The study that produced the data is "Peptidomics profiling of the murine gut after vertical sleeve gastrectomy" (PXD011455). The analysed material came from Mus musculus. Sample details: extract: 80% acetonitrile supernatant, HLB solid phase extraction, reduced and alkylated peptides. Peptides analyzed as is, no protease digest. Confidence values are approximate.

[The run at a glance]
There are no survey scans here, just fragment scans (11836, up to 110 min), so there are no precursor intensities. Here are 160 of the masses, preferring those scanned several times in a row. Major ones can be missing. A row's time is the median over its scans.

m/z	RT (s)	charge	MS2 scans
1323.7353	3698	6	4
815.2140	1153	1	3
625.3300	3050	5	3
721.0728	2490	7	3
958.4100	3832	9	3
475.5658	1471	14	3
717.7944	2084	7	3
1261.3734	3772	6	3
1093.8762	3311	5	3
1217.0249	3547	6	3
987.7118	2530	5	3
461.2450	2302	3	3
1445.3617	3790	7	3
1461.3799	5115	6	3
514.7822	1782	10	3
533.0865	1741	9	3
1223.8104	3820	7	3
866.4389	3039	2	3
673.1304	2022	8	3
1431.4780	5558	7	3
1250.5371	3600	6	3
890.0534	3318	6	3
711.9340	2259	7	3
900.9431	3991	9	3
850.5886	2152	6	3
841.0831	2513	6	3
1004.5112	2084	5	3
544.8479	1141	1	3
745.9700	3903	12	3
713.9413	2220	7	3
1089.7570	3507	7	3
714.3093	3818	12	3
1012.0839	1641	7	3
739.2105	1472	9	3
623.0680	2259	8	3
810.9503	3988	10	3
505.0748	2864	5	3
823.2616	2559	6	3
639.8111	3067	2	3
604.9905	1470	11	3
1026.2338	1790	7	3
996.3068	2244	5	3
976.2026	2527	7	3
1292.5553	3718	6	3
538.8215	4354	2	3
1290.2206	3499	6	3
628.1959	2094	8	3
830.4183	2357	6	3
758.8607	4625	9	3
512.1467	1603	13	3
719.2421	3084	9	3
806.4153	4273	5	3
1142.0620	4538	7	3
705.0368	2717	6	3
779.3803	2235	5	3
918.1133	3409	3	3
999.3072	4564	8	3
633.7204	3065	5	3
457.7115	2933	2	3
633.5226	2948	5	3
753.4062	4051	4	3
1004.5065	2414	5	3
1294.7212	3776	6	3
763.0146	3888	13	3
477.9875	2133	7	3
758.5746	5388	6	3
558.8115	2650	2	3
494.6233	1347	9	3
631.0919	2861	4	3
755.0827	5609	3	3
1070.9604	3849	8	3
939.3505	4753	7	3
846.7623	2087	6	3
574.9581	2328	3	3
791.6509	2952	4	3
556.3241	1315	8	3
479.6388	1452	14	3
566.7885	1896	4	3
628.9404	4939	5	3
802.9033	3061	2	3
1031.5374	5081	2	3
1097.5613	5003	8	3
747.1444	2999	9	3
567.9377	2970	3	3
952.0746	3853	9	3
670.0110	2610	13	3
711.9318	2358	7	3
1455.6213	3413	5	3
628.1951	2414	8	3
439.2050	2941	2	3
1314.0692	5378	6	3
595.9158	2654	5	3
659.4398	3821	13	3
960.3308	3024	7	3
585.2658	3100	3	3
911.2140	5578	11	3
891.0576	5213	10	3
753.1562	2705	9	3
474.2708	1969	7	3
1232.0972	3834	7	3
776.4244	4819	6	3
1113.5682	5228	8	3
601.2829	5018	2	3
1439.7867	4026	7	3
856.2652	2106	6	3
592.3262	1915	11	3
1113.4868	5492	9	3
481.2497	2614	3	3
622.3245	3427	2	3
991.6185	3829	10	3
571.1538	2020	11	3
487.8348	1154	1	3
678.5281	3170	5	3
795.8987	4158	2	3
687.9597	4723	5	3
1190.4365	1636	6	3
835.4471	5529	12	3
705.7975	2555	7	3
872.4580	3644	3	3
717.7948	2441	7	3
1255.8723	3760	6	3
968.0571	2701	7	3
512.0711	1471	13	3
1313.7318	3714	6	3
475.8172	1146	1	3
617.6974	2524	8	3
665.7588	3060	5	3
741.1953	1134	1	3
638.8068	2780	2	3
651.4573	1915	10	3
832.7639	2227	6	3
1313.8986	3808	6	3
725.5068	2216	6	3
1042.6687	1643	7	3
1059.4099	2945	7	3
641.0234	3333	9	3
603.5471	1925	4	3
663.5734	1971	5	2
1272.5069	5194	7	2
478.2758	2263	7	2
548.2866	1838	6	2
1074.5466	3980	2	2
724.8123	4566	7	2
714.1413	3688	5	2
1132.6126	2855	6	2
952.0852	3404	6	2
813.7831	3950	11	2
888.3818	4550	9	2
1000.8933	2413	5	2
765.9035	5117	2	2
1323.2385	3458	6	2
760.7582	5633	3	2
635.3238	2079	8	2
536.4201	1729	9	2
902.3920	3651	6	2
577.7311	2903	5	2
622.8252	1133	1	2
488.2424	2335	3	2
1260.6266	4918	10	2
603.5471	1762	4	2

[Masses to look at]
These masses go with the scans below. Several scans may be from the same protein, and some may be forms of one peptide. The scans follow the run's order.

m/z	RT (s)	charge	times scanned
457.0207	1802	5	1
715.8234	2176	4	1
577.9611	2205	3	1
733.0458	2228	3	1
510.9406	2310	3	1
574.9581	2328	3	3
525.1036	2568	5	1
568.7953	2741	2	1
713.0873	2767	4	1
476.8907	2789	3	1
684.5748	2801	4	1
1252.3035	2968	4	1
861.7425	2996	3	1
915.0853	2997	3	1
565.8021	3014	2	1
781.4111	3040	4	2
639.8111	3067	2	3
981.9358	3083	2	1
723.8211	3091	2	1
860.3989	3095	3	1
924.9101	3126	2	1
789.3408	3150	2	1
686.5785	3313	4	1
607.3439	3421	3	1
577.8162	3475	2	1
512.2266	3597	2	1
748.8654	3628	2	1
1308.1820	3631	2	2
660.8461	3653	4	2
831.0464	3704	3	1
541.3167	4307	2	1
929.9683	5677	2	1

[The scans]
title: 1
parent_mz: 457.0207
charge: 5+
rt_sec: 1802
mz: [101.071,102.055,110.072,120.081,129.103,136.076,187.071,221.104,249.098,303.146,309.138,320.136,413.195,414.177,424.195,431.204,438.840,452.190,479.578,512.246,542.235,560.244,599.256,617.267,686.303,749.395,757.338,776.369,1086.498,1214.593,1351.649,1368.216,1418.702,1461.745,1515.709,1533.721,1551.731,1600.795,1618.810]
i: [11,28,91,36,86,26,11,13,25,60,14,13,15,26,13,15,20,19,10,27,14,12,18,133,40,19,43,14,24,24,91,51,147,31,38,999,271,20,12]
Peaks accounted for: imm Q at 101.071; a1 at 102.055; imm H at 110.072; imm F at 120.081; imm Y at 136.076; int(GE) at 187.071; y2 at 303.146; y5++ at 309.138; b3-H2O at 320.136; y3-H2O at 413.195; y3-NH3 at 414.177; y3 at 431.204; int(GEQH) at 452.190; y4-H2O at 542.235; y4 at 560.244; y5-H2O at 599.256; y5 at 617.267; b13++ at 776.369; b12-H2O at 1418.702; b13-H2O at 1533.721; b13 at 1551.731
Proposed peptide: EAHKSEIAHRYNDLGEQHF - probable
From: Albumin (Alb, P07724)

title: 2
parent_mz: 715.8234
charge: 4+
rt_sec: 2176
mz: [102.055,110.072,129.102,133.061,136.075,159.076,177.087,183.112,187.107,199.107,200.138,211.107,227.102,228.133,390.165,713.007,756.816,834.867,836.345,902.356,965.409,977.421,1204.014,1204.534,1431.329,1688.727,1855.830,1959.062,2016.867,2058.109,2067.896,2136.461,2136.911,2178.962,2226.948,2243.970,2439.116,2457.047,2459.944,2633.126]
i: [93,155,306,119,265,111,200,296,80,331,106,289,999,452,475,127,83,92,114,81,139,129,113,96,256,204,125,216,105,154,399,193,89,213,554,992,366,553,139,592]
Peaks accounted for: imm E at 102.055; imm H at 110.072; imm Y at 136.075; y2-H2O at 159.076; y2 at 177.087; int(PT) at 199.107; a2 at 200.138; b2-NH3 at 211.107; int(PE) at 227.102; b2 at 228.133; int(PEY) at 390.165; y14-NH3++ at 836.345; y8 at 965.409; y20++ at 1204.014; y14 at 1688.727; y19-NH3 at 2226.948; y19 at 2243.970; y22 at 2633.126
Proposed peptide: LNPEYPELSEPTHNHHPHNYYNSA - probable
From: Calponin-1 (Cnn1, Q08091)

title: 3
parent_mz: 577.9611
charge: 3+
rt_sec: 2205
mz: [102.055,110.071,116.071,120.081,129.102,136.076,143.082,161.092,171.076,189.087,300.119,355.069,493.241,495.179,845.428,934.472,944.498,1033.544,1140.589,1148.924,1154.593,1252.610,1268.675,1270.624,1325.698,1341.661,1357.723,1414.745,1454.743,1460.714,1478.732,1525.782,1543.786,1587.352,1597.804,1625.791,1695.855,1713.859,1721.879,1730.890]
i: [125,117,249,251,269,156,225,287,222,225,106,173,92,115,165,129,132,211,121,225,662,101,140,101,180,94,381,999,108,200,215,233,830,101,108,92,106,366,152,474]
Peaks accounted for: imm E at 102.055; a2 at 161.092; b2-H2O at 171.076; b2 at 189.087; b3-H2O at 300.119; y8 at 934.472; y9 at 1033.544; y12 at 1357.723; y13 at 1414.745; y14-H2O at 1525.782; y14 at 1543.786; b15-NH3 at 1625.791
Proposed peptide: STEGPNLVTRC[Carbamidomethyl]KDALA - probable
From: Albumin (Alb, P07724)

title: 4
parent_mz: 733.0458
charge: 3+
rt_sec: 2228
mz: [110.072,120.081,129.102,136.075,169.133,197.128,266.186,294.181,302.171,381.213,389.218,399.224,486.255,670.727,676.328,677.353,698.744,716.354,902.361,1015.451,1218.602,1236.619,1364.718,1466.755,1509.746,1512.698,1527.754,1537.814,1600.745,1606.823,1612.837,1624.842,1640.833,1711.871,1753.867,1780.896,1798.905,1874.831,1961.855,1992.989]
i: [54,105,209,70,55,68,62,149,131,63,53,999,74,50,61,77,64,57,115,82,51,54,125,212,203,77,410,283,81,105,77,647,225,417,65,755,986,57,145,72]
Peaks accounted for: imm Y at 136.075; int(PV-CO) at 169.133; int(PV) at 197.128; int(PPV) at 294.181; y3 at 302.171; y4-H2O at 381.213; int(PYK) at 389.218; y4 at 399.224; y5 at 486.255; b13++ at 677.353; b15-H2O at 1509.746; b15 at 1527.754; a16 at 1612.837; b16 at 1640.833; b17 at 1711.871; b18-H2O at 1780.896; b18 at 1798.905
Proposed peptide: SSPYKPRPPQGSASSIASPPVS - probable
From: Lipoma-preferred partner homolog (Lpp, Q8BFW7)

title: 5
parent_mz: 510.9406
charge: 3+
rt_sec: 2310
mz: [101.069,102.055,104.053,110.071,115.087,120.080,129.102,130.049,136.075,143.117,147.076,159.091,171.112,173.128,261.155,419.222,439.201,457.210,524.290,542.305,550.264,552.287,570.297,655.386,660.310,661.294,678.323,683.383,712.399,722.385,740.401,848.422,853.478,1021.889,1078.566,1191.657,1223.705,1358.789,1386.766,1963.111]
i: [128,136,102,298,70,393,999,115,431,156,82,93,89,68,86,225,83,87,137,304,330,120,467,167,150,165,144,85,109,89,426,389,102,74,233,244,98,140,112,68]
Peaks accounted for: imm Q at 101.069; a1 at 102.055; imm M at 104.053; y1-H2O at 129.102; int(IG-CO) at 143.117; int(IG) at 171.112; y2 at 261.155; y4 at 419.222; b4-H2O at 439.201; b4 at 457.210; a5 at 542.305; y5 at 550.264; b5-H2O at 552.287; b5 at 570.297; a6 at 655.386; y6-H2O at 660.310; y6-NH3 at 661.294; y6 at 678.323; b6 at 683.383; b7-H2O at 722.385; b7 at 740.401; y8 at 848.422; b8 at 853.478
Proposed peptide: EGRNIIGLQMGTNK - secure
From: Calponin-1 (Cnn1, Q08091)

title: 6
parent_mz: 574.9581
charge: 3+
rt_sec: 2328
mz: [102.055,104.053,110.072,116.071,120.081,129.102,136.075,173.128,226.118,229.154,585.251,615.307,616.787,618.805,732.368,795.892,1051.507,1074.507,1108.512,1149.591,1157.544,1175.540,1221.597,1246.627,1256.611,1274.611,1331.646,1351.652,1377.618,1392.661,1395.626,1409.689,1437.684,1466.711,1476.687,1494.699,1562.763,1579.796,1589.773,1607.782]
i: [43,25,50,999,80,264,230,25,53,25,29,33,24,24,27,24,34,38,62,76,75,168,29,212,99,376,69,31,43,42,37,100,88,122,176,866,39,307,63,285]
Peaks accounted for: imm M at 104.053; y1 at 116.071; imm Y at 136.075; y2 at 229.154; b7-NH3 at 585.251; b16-NH3++ at 795.892; b11 at 1074.507; b12-H2O at 1157.544; b12 at 1175.540; a13 at 1246.627; b13-H2O at 1256.611; b13 at 1274.611; a14 at 1409.689; b14 at 1437.684; a15 at 1466.711; b15-H2O at 1476.687; b15 at 1494.699; a16 at 1579.796; b16-H2O at 1589.773; b16 at 1607.782
Proposed peptide: GSNKGASQRGMTVYGLP - probable
From: Calponin-1 (Cnn1, Q08091)

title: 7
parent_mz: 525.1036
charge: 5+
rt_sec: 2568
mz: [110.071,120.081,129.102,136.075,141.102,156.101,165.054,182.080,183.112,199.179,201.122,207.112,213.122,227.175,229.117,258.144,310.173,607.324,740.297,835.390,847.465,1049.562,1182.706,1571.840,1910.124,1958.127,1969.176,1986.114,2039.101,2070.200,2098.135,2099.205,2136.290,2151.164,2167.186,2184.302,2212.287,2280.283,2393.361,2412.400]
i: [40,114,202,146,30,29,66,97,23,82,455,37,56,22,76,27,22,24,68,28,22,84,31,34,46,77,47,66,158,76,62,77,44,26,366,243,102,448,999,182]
Peaks accounted for: imm F at 120.081; imm Y at 136.075; y1 at 182.080; int(II-CO) at 199.179; a2 at 201.122; int(II) at 227.175; b2 at 229.117; int(EK) at 258.144; b16 at 1910.124; y17 at 2039.101; y18 at 2167.186; y19 at 2280.283; y20 at 2393.361
Proposed peptide: DIILKNFEKLKKPRGETKGMIY - probable
From: Proteasome activator complex subunit 1 (Psme1, P97371)

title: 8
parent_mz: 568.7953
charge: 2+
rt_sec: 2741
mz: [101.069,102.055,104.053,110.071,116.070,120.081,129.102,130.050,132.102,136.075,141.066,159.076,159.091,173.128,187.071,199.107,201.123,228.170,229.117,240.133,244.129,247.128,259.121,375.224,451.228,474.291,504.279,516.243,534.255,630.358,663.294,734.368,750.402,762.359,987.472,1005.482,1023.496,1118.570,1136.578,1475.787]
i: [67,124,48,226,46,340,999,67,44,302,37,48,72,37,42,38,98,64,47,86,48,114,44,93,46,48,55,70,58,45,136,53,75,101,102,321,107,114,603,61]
Peaks accounted for: a1 at 102.055; imm F at 120.081; b1 at 130.050; y1 at 132.102; y2-H2O at 229.117; y2 at 247.128; b4-NH3++ at 259.121; y3 at 375.224; y4 at 474.291; y8++ at 504.279; b4-H2O at 516.243; b4 at 534.255; b5 at 663.294; a6 at 734.368; y6 at 750.402; b6 at 762.359; b8-H2O at 987.472; b8 at 1005.482; precursor at 1136.578
Proposed peptide: [Acetyl]-SEKFEVKDL - secure
From: Galectin-2 (Lgals2, Q9CQW5)

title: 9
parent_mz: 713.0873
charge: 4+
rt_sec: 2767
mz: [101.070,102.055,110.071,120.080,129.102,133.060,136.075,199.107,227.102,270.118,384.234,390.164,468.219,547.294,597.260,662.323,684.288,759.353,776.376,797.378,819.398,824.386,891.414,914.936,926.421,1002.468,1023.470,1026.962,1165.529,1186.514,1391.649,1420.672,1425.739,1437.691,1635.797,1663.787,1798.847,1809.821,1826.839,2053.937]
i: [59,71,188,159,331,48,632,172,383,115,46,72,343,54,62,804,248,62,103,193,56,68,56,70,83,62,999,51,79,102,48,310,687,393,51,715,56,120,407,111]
Peaks accounted for: imm Q at 101.070; imm E at 102.055; imm H at 110.071; y1 at 133.060; imm Y at 136.075; int(PT) at 199.107; int(PE) at 227.102; y2 at 270.118; b3 at 384.234; int(PEY) at 390.164; y4 at 468.219; b4 at 547.294; y5 at 597.260; b5 at 662.323; y6 at 684.288; b12-NH3++ at 759.353; int(PKYC[Carbamidomethyl]LN) at 776.376; y7 at 797.378; y8 at 926.421; y9 at 1023.470; b16++ at 1026.962; b11-NH3 at 1420.672; b11 at 1437.691; a13 at 1635.797; b13 at 1663.787; a14 at 1798.847; b14-NH3 at 1809.821; b14 at 1826.839
Proposed peptide: RQVYDPKYC[Carbamidomethyl]LNPEYPELSEPTHN - secure
From: Calponin-1 (Cnn1, Q08091)

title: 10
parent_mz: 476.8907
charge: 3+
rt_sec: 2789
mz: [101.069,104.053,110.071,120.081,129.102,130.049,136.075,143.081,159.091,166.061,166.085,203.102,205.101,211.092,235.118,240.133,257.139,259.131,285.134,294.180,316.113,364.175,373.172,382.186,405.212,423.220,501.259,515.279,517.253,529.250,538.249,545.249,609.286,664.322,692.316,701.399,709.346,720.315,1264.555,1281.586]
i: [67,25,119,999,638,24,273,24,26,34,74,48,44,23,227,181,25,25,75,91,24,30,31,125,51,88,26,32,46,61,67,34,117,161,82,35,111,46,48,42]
Peaks accounted for: imm H at 110.071; imm F at 120.081; imm Y at 136.075; y1 at 166.085; int(PH) at 235.118; int(HF-CO) at 257.139; int(HF) at 285.134; y2 at 294.180; int(ADE) at 316.113; b3-H2O at 364.175; int(DEK) at 373.172; b3 at 382.186; y3-H2O at 405.212; y3 at 423.220; a4 at 501.259; b4 at 529.250; y4 at 538.249; int(PHFY) at 545.249; y5 at 609.286; a5 at 664.322; b5 at 692.316; y6-NH3 at 720.315; y10-NH3 at 1264.555; y10 at 1281.586
Proposed peptide: FPHFYQADEKF - secure
From: Lysosome membrane protein 2 (Scarb2, O35114)

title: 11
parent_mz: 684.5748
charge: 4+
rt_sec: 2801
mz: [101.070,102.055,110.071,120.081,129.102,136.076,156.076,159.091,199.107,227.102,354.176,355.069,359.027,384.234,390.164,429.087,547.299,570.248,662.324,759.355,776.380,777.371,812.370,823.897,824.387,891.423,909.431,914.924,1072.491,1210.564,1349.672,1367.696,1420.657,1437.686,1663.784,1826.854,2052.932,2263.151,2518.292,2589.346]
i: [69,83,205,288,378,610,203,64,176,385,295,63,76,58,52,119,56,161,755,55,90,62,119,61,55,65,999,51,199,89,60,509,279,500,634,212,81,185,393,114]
Against scan 9, the neutral mass is about 114.05 Da lighter. Shared peaks include that scan's b3, b4, b5, b11, b13 and b14. Moved by the same mass: scan 9's y4 to 354.176 (y3 here), y6 to 570.248 (y5 here), y8 to 812.370 (y7 here), y9 to 909.431 (y8 here).
Peaks accounted for: imm Q at 101.070; imm E at 102.055; imm H at 110.071; imm Y at 136.076; y1 at 156.076; int(PT) at 199.107; int(PE) at 227.102; y3 at 354.176; b3 at 384.234; int(PEY) at 390.164; b4 at 547.299; y5 at 570.248; b5 at 662.324; b12-NH3++ at 759.355; y7 at 812.370; y8-H2O at 891.423; y8 at 909.431; y9 at 1072.491; b9 at 1210.564; b11-NH3 at 1420.657; b11 at 1437.686; b13 at 1663.784; b14 at 1826.854; b16 at 2052.932
Proposed peptide: RQVYDPKYC[Carbamidomethyl]LNPEYPELSEPTH - secure
From: Calponin-1 (Cnn1, Q08091)

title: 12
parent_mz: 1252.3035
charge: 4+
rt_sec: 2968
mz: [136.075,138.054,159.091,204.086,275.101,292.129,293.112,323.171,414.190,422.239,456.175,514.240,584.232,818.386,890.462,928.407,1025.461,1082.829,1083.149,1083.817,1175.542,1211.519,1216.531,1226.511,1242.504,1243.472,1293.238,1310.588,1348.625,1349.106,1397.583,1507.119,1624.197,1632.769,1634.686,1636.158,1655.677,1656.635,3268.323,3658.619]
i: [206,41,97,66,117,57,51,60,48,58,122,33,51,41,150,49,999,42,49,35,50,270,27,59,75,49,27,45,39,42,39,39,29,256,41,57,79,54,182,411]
Peaks accounted for: none
Proposed peptide: no peptide assigned

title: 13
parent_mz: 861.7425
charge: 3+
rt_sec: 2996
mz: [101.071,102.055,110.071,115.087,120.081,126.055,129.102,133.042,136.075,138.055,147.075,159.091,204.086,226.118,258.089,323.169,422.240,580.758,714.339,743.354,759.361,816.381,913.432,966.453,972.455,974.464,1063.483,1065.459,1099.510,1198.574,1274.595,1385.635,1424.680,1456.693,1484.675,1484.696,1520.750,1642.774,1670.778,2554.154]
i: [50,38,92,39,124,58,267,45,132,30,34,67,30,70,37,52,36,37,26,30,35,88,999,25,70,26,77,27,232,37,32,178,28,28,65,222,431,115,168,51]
Peaks accounted for: imm Q at 101.071; imm E at 102.055; imm C(cam) at 133.042; imm W at 159.091; int(PQ) at 226.118; int(C[Carbamidomethyl]P) at 258.089; int(PPQ) at 323.169; int(PPQV) at 422.240; b10++ at 580.758; y6 at 759.361; y7 at 816.381; y8 at 913.432; b9 at 1063.483; y9 at 1099.510; y10 at 1198.574; b12 at 1385.635; a13 at 1456.693; b13 at 1484.696; y13 at 1520.750; a14 at 1642.774; b14 at 1670.778
Proposed peptide: PPPKC[Carbamidomethyl]PEPC[Carbamidomethyl]PPQVWPGPC[Carbamidomethyl]RPVM - probable
From: Small proline-rich protein 2A1 (Sprr2a1, Q9CQK8)

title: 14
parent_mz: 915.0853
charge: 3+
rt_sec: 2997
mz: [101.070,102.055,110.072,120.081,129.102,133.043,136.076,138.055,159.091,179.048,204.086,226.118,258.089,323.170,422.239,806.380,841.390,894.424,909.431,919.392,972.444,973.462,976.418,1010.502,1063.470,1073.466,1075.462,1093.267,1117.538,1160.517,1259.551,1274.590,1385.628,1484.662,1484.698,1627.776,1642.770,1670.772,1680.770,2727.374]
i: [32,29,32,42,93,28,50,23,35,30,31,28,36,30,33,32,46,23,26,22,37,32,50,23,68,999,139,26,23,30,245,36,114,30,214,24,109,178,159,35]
Against scan 13, the neutral mass is about 160.03 Da heavier. The peaks in common include that scan's b9, b12, b13 and b14. Shifted by that mass: that scan's y6 to 919.392 (y7 here), y7 to 976.418 (y8 here), y8 to 1073.466 (y9 here), y9 to 1259.551 (y10 here), y13 to 1680.770 (y14 here).
Peaks accounted for: imm Q at 101.070; imm E at 102.055; imm C(cam) at 133.043; imm W at 159.091; y1 at 179.048; int(PQ) at 226.118; int(C[Carbamidomethyl]P) at 258.089; int(PPQ) at 323.170; int(PPQV) at 422.239; b7 at 806.380; y7 at 919.392; y8 at 976.418; b9 at 1063.470; y9 at 1073.466; b10 at 1160.517; y10 at 1259.551; b22-NH3++ at 1274.590; b12 at 1385.628; b13 at 1484.698; b14 at 1670.772; y14 at 1680.770
Proposed peptide: PPPKC[Carbamidomethyl]PEPC[Carbamidomethyl]PPQVWPGPC[Carbamidomethyl]RPVMC[Carbamidomethyl] - probable
From: Small proline-rich protein 2A1 (Sprr2a1, Q9CQK8)

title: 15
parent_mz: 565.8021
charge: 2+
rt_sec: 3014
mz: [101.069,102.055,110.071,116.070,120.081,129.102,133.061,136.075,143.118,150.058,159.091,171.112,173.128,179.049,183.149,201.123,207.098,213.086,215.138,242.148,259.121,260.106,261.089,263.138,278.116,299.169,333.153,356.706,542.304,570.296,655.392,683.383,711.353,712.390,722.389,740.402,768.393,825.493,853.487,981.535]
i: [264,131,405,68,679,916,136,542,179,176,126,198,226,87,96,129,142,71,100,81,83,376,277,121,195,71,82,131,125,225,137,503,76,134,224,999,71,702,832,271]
Against scan 5, the neutral mass is about 400.21 Da lighter. The peaks in common include scan 5's b5, b6, b7 and b8. Moved by the same mass: that scan's y5 to 150.058 (y1 here), y6 to 278.116 (y2 here).
Peaks accounted for: a1 at 102.055; y1 at 150.058; y2-H2O at 260.106; y2-NH3 at 261.089; y2 at 278.116; int(GLQ) at 299.169; a5 at 542.304; b5 at 570.296; b6 at 683.383; b7-H2O at 722.389; b7 at 740.402; a8 at 825.493; b8 at 853.487; b9 at 981.535
Proposed peptide: EGRNIIGLQM - probable
From: Calponin-1 (Cnn1, Q08091)

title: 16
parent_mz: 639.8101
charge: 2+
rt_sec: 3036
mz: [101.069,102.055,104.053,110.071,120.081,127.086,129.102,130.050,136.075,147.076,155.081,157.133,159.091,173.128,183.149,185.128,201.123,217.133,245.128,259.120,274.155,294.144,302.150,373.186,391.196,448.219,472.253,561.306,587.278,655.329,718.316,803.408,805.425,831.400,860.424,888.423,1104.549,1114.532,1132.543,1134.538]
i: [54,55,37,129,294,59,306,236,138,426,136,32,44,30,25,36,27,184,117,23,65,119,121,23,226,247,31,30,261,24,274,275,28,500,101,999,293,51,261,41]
Peaks accounted for: imm Q at 101.069; imm E at 102.055; imm M at 104.053; imm F at 120.081; int(GP-CO) at 127.086; y1-NH3 at 130.050; y1 at 147.076; int(GP) at 155.081; int(PF-CO) at 217.133; int(PF) at 245.128; y2 at 294.144; int(GPF) at 302.150; y3-H2O at 373.186; y3 at 391.196; y4 at 448.219; b4 at 472.253; y5 at 561.306; b5 at 587.278; b6 at 718.316; a7 at 803.408; b7 at 831.400; a8 at 860.424; b8 at 888.423; a10 at 1104.549; b10-H2O at 1114.532; b10 at 1132.543
Proposed peptide: RVSEDMLGPFQ - secure
From: Mucin-2 (Muc5ac, E9QAQ8)

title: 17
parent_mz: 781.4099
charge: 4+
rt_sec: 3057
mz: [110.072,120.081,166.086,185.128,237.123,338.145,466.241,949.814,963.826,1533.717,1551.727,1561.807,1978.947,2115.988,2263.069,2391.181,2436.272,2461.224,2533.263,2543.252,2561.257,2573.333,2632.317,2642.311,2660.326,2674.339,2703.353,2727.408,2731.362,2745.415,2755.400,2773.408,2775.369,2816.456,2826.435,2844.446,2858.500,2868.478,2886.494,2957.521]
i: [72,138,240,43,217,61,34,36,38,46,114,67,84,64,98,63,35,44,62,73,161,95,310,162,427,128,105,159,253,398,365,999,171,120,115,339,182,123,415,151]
Peaks accounted for: none
Proposed peptide: unassigned

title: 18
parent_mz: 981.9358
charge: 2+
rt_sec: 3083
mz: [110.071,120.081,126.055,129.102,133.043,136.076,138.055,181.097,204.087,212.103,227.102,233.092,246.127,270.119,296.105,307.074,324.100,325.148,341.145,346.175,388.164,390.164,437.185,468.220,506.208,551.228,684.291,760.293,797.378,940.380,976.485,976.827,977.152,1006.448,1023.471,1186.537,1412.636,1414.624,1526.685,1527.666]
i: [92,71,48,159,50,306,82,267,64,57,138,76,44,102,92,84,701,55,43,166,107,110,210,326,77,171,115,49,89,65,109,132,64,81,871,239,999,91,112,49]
Against scan 9, the neutral mass is about 886.46 Da lighter. Shared peaks include scan 9's y2, y4, y6, y7 and y9. Moved by the same mass: scan 9's b11 to 551.228 (b4 here), b14 to 940.380 (b7 here).
Peaks accounted for: imm H at 110.071; imm C(cam) at 133.043; imm Y at 136.076; int(NP) at 212.103; int(PE) at 227.102; y2 at 270.119; a2 at 296.105; b2 at 324.100; int(NPE) at 341.145; int(C[Carbamidomethyl]LN) at 388.164; int(PEY) at 390.164; b3 at 437.185; y4 at 468.220; b4 at 551.228; y6 at 684.291; b6-NH3 at 760.293; y7 at 797.378; b7 at 940.380; y9-NH3 at 1006.448; y9 at 1023.471; y10 at 1186.537; y12 at 1412.636; y13 at 1526.685
Proposed peptide: YC[Carbamidomethyl]LNPEYPELSEPTHN - probable
From: Calponin-1 (Cnn1, Q08091)

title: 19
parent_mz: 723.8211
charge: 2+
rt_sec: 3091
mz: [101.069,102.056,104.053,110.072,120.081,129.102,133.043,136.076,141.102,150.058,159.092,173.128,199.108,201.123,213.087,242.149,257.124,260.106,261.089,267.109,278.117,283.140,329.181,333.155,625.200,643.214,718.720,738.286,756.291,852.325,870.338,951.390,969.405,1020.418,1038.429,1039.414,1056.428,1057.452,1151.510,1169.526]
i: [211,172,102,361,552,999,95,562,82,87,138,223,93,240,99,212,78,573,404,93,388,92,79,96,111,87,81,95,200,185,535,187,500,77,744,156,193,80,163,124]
Peaks accounted for: a1 at 102.056; imm M at 104.053; imm H at 110.072; imm C(cam) at 133.043; y1 at 150.058; int(SL-CO) at 173.128; int(SL) at 201.123; int(LQ) at 242.149; y2-H2O at 260.106; y2-NH3 at 261.089; b2 at 267.109; y2 at 278.117; int(TLN) at 329.181; b5-H2O at 625.200; b5 at 643.214; b6-H2O at 738.286; b6 at 756.291; b7-H2O at 852.325; b7 at 870.338; b8-H2O at 951.390; b8 at 969.405; b9-H2O at 1038.429; b9-NH3 at 1039.414; b9 at 1056.428; b10-H2O at 1151.510; b10 at 1169.526
Proposed peptide: EHC[Carbamidomethyl]DTLNVSLQM - secure
From: Calponin-1 (Cnn1, Q08091)

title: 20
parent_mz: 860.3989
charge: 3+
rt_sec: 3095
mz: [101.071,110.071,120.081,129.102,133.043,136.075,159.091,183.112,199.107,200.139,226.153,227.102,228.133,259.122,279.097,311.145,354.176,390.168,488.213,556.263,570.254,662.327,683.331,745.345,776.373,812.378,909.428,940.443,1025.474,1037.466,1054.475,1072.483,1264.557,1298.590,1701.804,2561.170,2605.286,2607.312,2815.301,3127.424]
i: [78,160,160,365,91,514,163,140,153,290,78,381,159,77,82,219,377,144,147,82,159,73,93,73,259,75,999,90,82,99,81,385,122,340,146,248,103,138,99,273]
Relative to scan 11, this peptide measures about 156.10 Da lighter. Recurring here: that scan's y3, y5, y7, y8 and y9. Moved by the same mass: that scan's b3 to 228.133 (b2 here), b9 to 1054.475 (b8 here).
Peaks accounted for: a1 at 101.071; imm H at 110.071; imm C(cam) at 133.043; imm Y at 136.075; int(PT) at 199.107; a2 at 200.139; int(PK) at 226.153; int(PE) at 227.102; b2 at 228.133; int(YD) at 279.097; y3 at 354.176; int(PEY) at 390.168; b4-H2O at 488.213; int(PELSE) at 556.263; y5 at 570.254; int(PKYC[Carbamidomethyl]L) at 662.327; y6 at 683.331; b12-H2O++ at 745.345; int(PKYC[Carbamidomethyl]LN) at 776.373; y7 at 812.378; y8 at 909.428; y17++ at 1037.466; b8 at 1054.475; y9 at 1072.483; b10-NH3 at 1264.557; y11 at 1298.590
Proposed peptide: QVYDPKYC[Carbamidomethyl]LNPEYPELSEPTH - secure
From: Calponin-1 (Cnn1, Q08091)

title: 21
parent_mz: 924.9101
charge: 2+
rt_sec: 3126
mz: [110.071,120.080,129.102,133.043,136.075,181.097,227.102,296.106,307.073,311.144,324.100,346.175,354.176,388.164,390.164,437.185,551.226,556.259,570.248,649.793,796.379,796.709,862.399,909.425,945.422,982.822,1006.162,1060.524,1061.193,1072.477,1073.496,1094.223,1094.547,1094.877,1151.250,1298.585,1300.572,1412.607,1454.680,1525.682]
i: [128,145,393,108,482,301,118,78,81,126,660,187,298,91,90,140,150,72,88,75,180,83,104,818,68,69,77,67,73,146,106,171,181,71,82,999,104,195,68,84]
Compared with scan 18, this peptide measures about 114.05 Da lighter. Shared peaks include scan 18's b2, b3 and b4. Shifted by that mass: that scan's y4 to 354.176 (y3 here), y6 to 570.248 (y5 here), y9 to 909.425 (y8 here), y10 to 1072.477 (y9 here), y12 to 1298.585 (y11 here).
Peaks accounted for: imm H at 110.071; imm C(cam) at 133.043; imm Y at 136.075; int(PE) at 227.102; a2 at 296.106; b2 at 324.100; y3 at 354.176; int(C[Carbamidomethyl]LN) at 388.164; int(PEY) at 390.164; b3 at 437.185; b4 at 551.226; int(PELSE) at 556.259; y5 at 570.248; y11++ at 649.793; y8 at 909.425; y9 at 1072.477; y11 at 1298.585; y12 at 1412.607
Proposed peptide: YC[Carbamidomethyl]LNPEYPELSEPTH - secure
From: Calponin-1 (Cnn1, Q08091)

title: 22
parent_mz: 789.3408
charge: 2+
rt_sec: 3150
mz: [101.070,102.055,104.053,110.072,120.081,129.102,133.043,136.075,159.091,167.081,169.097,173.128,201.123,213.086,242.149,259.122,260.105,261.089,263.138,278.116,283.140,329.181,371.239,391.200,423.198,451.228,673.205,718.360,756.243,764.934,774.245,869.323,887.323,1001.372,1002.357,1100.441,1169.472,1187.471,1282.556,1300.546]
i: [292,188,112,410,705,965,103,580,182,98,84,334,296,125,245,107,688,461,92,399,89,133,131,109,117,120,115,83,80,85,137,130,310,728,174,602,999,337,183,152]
Compared with scan 19, the neutral mass is about 131.04 Da heavier. The peaks in common include that scan's y2. Shifted by that mass: scan 19's b5 to 774.245 (b6 here), b6 to 887.323 (b7 here), b7 to 1001.372 (b8 here), b8 to 1100.441 (b9 here), b9 to 1187.471 (b10 here).
Peaks accounted for: imm Q at 101.070; imm E at 102.055; imm M at 104.053; imm H at 110.072; imm C(cam) at 133.043; int(SL-CO) at 173.128; int(SL) at 201.123; int(LQ) at 242.149; y2-H2O at 260.105; b2 at 261.089; y2 at 278.116; int(TLN) at 329.181; y3 at 391.200; b5 at 673.205; b6-H2O at 756.243; b6 at 774.245; b7-H2O at 869.323; b7 at 887.323; b8 at 1001.372; b9 at 1100.441; b10-H2O at 1169.472; b10 at 1187.471; b11-H2O at 1282.556; b11 at 1300.546
Proposed peptide: MEHC[Carbamidomethyl]DTLNVSLQM - secure
From: Calponin-1 (Cnn1, Q08091)

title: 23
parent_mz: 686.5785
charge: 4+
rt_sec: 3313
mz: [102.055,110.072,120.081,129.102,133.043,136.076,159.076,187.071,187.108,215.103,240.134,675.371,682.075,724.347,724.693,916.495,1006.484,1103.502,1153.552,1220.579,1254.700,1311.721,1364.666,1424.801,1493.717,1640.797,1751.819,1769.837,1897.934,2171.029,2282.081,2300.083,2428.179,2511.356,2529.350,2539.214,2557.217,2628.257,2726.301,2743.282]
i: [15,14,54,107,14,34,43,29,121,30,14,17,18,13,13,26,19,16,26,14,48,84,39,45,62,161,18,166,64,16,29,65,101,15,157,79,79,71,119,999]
Peaks accounted for: y1-H2O at 102.055; imm F at 120.081; imm C(cam) at 133.043; a2 at 159.076; b2 at 187.071; precursor-H2O++++ at 682.075; y17+++ at 724.347; y8-NH3 at 1006.484; b9 at 1103.502; y11 at 1364.666; y12 at 1493.717; y13 at 1640.797; y14-H2O at 1751.819; y14 at 1769.837; y15 at 1897.934; y17 at 2171.029; y18-H2O at 2282.081; y18 at 2300.083; y19 at 2428.179; y20-H2O at 2539.214; y20 at 2557.217; y21 at 2628.257; precursor at 2743.282
Proposed peptide: DAEKELC[Carbamidomethyl]KEFENQVRNGRLFC[Carbamidomethyl]T - probable
From: Serine peptidase inhibitor, Kazal type 5 (Spink5, Q148R4)

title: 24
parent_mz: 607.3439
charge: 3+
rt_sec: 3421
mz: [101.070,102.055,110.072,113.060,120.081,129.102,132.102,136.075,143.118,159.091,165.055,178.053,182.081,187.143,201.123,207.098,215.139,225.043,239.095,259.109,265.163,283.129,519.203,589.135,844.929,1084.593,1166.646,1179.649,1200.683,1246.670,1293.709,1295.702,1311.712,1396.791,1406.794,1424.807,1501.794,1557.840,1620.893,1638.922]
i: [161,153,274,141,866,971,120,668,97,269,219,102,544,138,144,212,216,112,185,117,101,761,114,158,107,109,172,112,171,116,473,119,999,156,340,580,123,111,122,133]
Peaks accounted for: a1 at 101.070; imm E at 102.055; imm Y at 136.075; y1 at 182.081; int(IT-CO) at 187.143; int(IT) at 215.139; y2 at 283.129; b10 at 1084.593; b11-NH3 at 1166.646; b12-H2O at 1293.709; b12 at 1311.712; b13-H2O at 1406.794; b13 at 1424.807; b15 at 1638.922
Proposed peptide: QEARKIVGAMVQIITY - probable
From: Myeloperoxidase (Mpo, P11247)

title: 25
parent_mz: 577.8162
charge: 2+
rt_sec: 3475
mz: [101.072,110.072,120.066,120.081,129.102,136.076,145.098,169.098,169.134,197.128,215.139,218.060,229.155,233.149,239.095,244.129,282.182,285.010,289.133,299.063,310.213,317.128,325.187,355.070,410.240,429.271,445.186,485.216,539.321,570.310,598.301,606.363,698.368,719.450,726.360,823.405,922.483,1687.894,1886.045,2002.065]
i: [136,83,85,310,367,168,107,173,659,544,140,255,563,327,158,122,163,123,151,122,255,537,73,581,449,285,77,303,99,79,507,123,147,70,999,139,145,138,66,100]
Peaks accounted for: imm Q at 101.072; y1 at 120.066; y2-H2O at 215.139; b2 at 218.060; y2 at 233.149; int(PAI) at 282.182; a3 at 289.133; int(PVL) at 310.213; b3 at 317.128; int(QPV) at 325.187; int(PAIQ) at 410.240; y4 at 429.271; b5 at 485.216; y5-H2O at 539.321; a6 at 570.310; b6 at 598.301; int(PAIQPV) at 606.363; a7 at 698.368; b7 at 726.360; b9 at 922.483
Proposed peptide: C[Carbamidomethyl]GVPAIQPVLT - secure
From: Chymotrypsinogen B (Ctrb1, Q9CR35)

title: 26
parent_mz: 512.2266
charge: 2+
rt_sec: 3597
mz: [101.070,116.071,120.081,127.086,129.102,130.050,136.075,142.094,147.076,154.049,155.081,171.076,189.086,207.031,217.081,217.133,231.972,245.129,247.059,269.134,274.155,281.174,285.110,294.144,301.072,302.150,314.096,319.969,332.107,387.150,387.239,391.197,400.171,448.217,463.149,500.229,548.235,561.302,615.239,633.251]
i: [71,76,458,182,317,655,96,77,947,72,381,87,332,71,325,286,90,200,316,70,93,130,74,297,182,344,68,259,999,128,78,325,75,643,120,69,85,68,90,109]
Against scan 16, the neutral mass is about 255.17 Da lighter. The peaks in common include that scan's y1, y2, y3, y4 and y5. Moved by the same mass: that scan's b4 to 217.081 (b2 here), b5 to 332.107 (b3 here), b6 to 463.149 (b4 here), b8 to 633.251 (b6 here).
Peaks accounted for: imm Q at 101.070; imm F at 120.081; int(GP-CO) at 127.086; y1-NH3 at 130.050; y1 at 147.076; int(GP) at 155.081; a2 at 189.086; b2 at 217.081; int(PF-CO) at 217.133; int(PF) at 245.129; y2 at 294.144; int(GPF) at 302.150; b3-H2O at 314.096; b3 at 332.107; y3 at 391.197; y4 at 448.217; b4 at 463.149; y5 at 561.302; b6-H2O at 615.239; b6 at 633.251
Proposed peptide: SEDMLGPFQ - secure
From: Mucin-2 (Muc5ac, E9QAQ8)

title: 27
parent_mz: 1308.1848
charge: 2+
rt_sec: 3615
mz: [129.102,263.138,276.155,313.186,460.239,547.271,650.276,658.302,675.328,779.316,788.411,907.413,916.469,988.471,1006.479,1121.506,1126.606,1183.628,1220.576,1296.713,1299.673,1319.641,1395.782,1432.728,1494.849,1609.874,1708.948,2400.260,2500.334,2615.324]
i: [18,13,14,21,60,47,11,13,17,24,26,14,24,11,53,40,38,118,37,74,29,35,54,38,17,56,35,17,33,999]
Peaks accounted for: y2 at 276.155; int(PSK) at 313.186; y4 at 460.239; y5 at 547.271; b6 at 650.276; y6-NH3 at 658.302; y6 at 675.328; b7 at 779.316; y7 at 788.411; b8 at 907.413; y8 at 916.469; b9-H2O at 988.471; b9 at 1006.479; b10 at 1121.506; y10 at 1126.606; y11 at 1183.628; b11 at 1220.576; y12 at 1296.713; precursor-NH3++ at 1299.673; b12 at 1319.641; y13 at 1395.782; b13 at 1432.728; y14 at 1494.849; y15 at 1609.874; y16 at 1708.948; y23 at 2500.334
Proposed peptide: DVGSYQEKVDVVLGPIQLQSPSKE - secure
From: Scavenger receptor cysteine-rich domain-containing protein DMBT1 (Dmbt1, Q60997)

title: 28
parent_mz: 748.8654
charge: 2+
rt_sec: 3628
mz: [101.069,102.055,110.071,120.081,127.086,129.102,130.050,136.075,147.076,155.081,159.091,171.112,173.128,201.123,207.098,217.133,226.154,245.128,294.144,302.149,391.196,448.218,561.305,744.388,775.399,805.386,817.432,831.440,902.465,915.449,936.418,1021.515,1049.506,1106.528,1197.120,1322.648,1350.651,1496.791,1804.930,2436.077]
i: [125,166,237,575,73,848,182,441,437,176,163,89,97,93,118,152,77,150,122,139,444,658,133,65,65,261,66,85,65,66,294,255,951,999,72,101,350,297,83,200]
Against scan 16, the neutral mass is about 218.11 Da heavier. Shared peaks include that scan's y1, y2, y3 and y4. Shifted by that mass: scan 16's b5 to 805.386 (b7 here), b6 to 936.418 (b8 here), b7 to 1049.506 (b9 here), b8 to 1106.528 (b10 here), b10 to 1350.651 (b12 here).
Peaks accounted for: imm Q at 101.069; imm E at 102.055; imm F at 120.081; int(GP-CO) at 127.086; y1-NH3 at 130.050; y1 at 147.076; int(GP) at 155.081; int(LG) at 171.112; int(PF-CO) at 217.133; int(PF) at 245.128; y2 at 294.144; int(GPF) at 302.149; y3 at 391.196; y4 at 448.218; b7 at 805.386; b8 at 936.418; a9 at 1021.515; b9 at 1049.506; b10 at 1106.528; a12 at 1322.648; b12 at 1350.651
Proposed peptide: AFRVSEDMLGPFQ - secure
From: Mucin-2 (Muc5ac, E9QAQ8)

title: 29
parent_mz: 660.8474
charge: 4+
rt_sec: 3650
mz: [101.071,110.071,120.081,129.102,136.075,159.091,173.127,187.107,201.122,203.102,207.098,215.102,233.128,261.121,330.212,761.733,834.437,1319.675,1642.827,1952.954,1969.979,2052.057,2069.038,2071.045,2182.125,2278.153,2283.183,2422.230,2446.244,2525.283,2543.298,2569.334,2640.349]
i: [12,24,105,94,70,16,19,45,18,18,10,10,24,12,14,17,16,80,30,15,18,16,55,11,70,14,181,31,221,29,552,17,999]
Peaks accounted for: imm F at 120.081; imm Y at 136.075; int(PY-CO) at 233.128; int(PY) at 261.121; y19+++ at 761.733; b7 at 834.437; y14-NH3 at 1642.827; y16-NH3 at 1952.954; y16 at 1969.979; y17 at 2069.038; y18 at 2182.125; y19 at 2283.183; y20 at 2446.244; y21-H2O at 2525.283; y21 at 2543.298; precursor at 2640.349
Proposed peptide: PPYTIVYFPVRGRC[Carbamidomethyl]EAMRMLLA - probable
From: Glutathione S-transferase P 1 (Gstp1, P19157)

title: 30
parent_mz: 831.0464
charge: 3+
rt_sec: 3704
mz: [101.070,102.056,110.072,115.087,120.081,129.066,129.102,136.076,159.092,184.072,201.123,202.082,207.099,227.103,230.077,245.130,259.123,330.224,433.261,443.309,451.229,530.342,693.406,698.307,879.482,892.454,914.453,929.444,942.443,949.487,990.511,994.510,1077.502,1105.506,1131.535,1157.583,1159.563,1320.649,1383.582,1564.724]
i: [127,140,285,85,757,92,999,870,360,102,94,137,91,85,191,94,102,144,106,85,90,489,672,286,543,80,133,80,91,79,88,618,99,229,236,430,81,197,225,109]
Peaks accounted for: imm E at 102.056; imm F at 120.081; imm Y at 136.076; imm W at 159.092; int(SL) at 201.123; a2 at 202.082; int(PE) at 227.103; b2 at 230.077; int(PF) at 245.130; y3 at 330.224; y4 at 443.309; y5 at 530.342; y6 at 693.406; b6 at 698.307; y7 at 879.482; y8 at 994.510; y18++ at 1131.535; y9 at 1157.583; y10 at 1320.649
Proposed peptide: NDPENKNDPFYYDWYSLRVG-[Amidated] - secure
From: FXYD domain-containing ion transport regulator 3 (Fxyd3, Q61835)

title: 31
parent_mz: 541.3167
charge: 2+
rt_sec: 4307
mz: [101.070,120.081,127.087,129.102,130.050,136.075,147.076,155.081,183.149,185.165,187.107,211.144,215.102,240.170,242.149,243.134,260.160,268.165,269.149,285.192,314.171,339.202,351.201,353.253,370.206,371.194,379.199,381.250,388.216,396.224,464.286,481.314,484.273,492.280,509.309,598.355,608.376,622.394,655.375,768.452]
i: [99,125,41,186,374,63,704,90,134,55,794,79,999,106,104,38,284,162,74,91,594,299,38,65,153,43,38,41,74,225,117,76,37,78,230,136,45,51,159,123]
Peaks accounted for: imm Q at 101.070; int(GP-CO) at 127.087; y1-NH3 at 130.050; y1 at 147.076; int(GP) at 155.081; int(PI-CO) at 183.149; a2 at 187.107; int(PI) at 211.144; b2 at 215.102; y2-H2O at 242.149; y2-NH3 at 243.134; y2 at 260.160; int(LGP) at 268.165; b3 at 314.171; int(PIQ) at 339.202; y3-H2O at 370.206; y3-NH3 at 371.194; int(LGPI) at 381.250; y3 at 388.216; int(GPIQ) at 396.224; b5 at 484.273; y5 at 598.355; y6 at 655.375; y7 at 768.452
Proposed peptide: DVVLGPIQLQ - secure
From: Scavenger receptor cysteine-rich domain-containing protein DMBT1 (Dmbt1, Q60997)

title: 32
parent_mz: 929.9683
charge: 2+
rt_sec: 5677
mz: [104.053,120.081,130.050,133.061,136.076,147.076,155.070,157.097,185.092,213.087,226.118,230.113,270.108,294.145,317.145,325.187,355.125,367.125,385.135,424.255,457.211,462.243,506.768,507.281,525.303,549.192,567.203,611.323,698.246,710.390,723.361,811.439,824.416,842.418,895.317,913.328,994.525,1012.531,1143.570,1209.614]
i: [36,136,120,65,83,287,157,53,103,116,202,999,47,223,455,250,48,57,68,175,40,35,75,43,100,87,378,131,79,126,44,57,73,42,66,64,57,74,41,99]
Peaks accounted for: imm M at 104.053; y1 at 133.061; y2-NH3 at 213.087; y2 at 230.113; y3 at 317.145; int(PQV) at 325.187; int(PQVV) at 424.255; int(PQVVT) at 525.303; b5 at 611.323; b6 at 710.390; b7 at 811.439; b11-H2O at 1209.614
Proposed peptide: [Acetyl]-MIPQVVTSETVAMISPN - probable
From: Membrane-spanning 4-domains subfamily A member 6B (Ms4a6b, Q99N09)

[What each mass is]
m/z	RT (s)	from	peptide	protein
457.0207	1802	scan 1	EAHKSEIAHRYNDLGEQHF	Alb
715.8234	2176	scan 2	LNPEYPELSEPTHNHHPHNYYNSA	Cnn1
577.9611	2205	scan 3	STEGPNLVTRC[Carbamidomethyl]KDALA	Alb
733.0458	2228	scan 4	SSPYKPRPPQGSASSIASPPVS	Lpp
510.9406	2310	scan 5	EGRNIIGLQMGTNK	Cnn1
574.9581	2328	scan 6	GSNKGASQRGMTVYGLP	Cnn1
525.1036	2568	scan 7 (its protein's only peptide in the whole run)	DIILKNFEKLKKPRGETKGMIY	Psme1 (rests on one peptide)
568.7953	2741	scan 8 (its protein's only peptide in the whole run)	[Acetyl]-SEKFEVKDL	Lgals2 (rests on one peptide)
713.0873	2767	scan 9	RQVYDPKYC[Carbamidomethyl]LNPEYPELSEPTHN	Cnn1
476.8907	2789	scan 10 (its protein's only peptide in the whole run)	FPHFYQADEKF	Scarb2 (rests on one peptide)
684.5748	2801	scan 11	RQVYDPKYC[Carbamidomethyl]LNPEYPELSEPTH	Cnn1
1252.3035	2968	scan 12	unknown	-
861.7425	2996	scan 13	PPPKC[Carbamidomethyl]PEPC[Carbamidomethyl]PPQVWPGPC[Carbamidomethyl]RPVM	Sprr2a1
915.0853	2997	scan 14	PPPKC[Carbamidomethyl]PEPC[Carbamidomethyl]PPQVWPGPC[Carbamidomethyl]RPVMC[Carbamidomethyl]	Sprr2a1
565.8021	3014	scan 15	EGRNIIGLQM	Cnn1
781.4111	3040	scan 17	unknown	-
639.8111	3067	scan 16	RVSEDMLGPFQ	Muc5ac
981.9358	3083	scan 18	YC[Carbamidomethyl]LNPEYPELSEPTHN	Cnn1
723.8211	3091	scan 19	EHC[Carbamidomethyl]DTLNVSLQM	Cnn1
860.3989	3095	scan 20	QVYDPKYC[Carbamidomethyl]LNPEYPELSEPTH	Cnn1
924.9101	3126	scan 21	YC[Carbamidomethyl]LNPEYPELSEPTH	Cnn1
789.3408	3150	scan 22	MEHC[Carbamidomethyl]DTLNVSLQM	Cnn1
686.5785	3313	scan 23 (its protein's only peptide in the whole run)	DAEKELC[Carbamidomethyl]KEFENQVRNGRLFC[Carbamidomethyl]T	Spink5 (rests on one peptide)
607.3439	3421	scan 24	QEARKIVGAMVQIITY	Mpo
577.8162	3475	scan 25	C[Carbamidomethyl]GVPAIQPVLT	Ctrb1
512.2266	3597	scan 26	SEDMLGPFQ	Muc5ac
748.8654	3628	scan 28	AFRVSEDMLGPFQ	Muc5ac
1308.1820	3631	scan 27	DVGSYQEKVDVVLGPIQLQSPSKE	Dmbt1
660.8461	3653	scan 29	PPYTIVYFPVRGRC[Carbamidomethyl]EAMRMLLA	Gstp1
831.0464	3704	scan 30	NDPENKNDPFYYDWYSLRVG-[Amidated]	Fxyd3
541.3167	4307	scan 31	DVVLGPIQLQ	Dmbt1
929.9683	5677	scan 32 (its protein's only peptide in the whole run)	[Acetyl]-MIPQVVTSETVAMISPN	Ms4a6b (rests on one peptide)

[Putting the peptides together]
- Scans 1 and 3: 2 peptides of Albumin (Alb, P07724). These scans cover residues 25-43 and 593-608 of its 608 residues.
- Scans 2, 5, 6, 9, 11, 15, 18, 19, 20, 21 and 22: 11 peptides of Calponin-1 (Cnn1, Q08091). These scans cover residues 159-172 and 235-297 of its 297 residues.
- Scans 13 and 14: 2 peptides of Small proline-rich protein 2A1 (Sprr2a1, Q9CQK8). These scans cover residues 19-41 of its 83 residues.
- Scans 16, 26 and 28: 3 peptides of Mucin-2 (Muc5ac, E9QAQ8). These scans cover residues 3443-3455 of its 3455 residues.
- Scans 27 and 31: 2 peptides of Scavenger receptor cysteine-rich domain-containing protein DMBT1 (Dmbt1, Q60997). These scans cover residues 2003-2026 of its 2085 residues.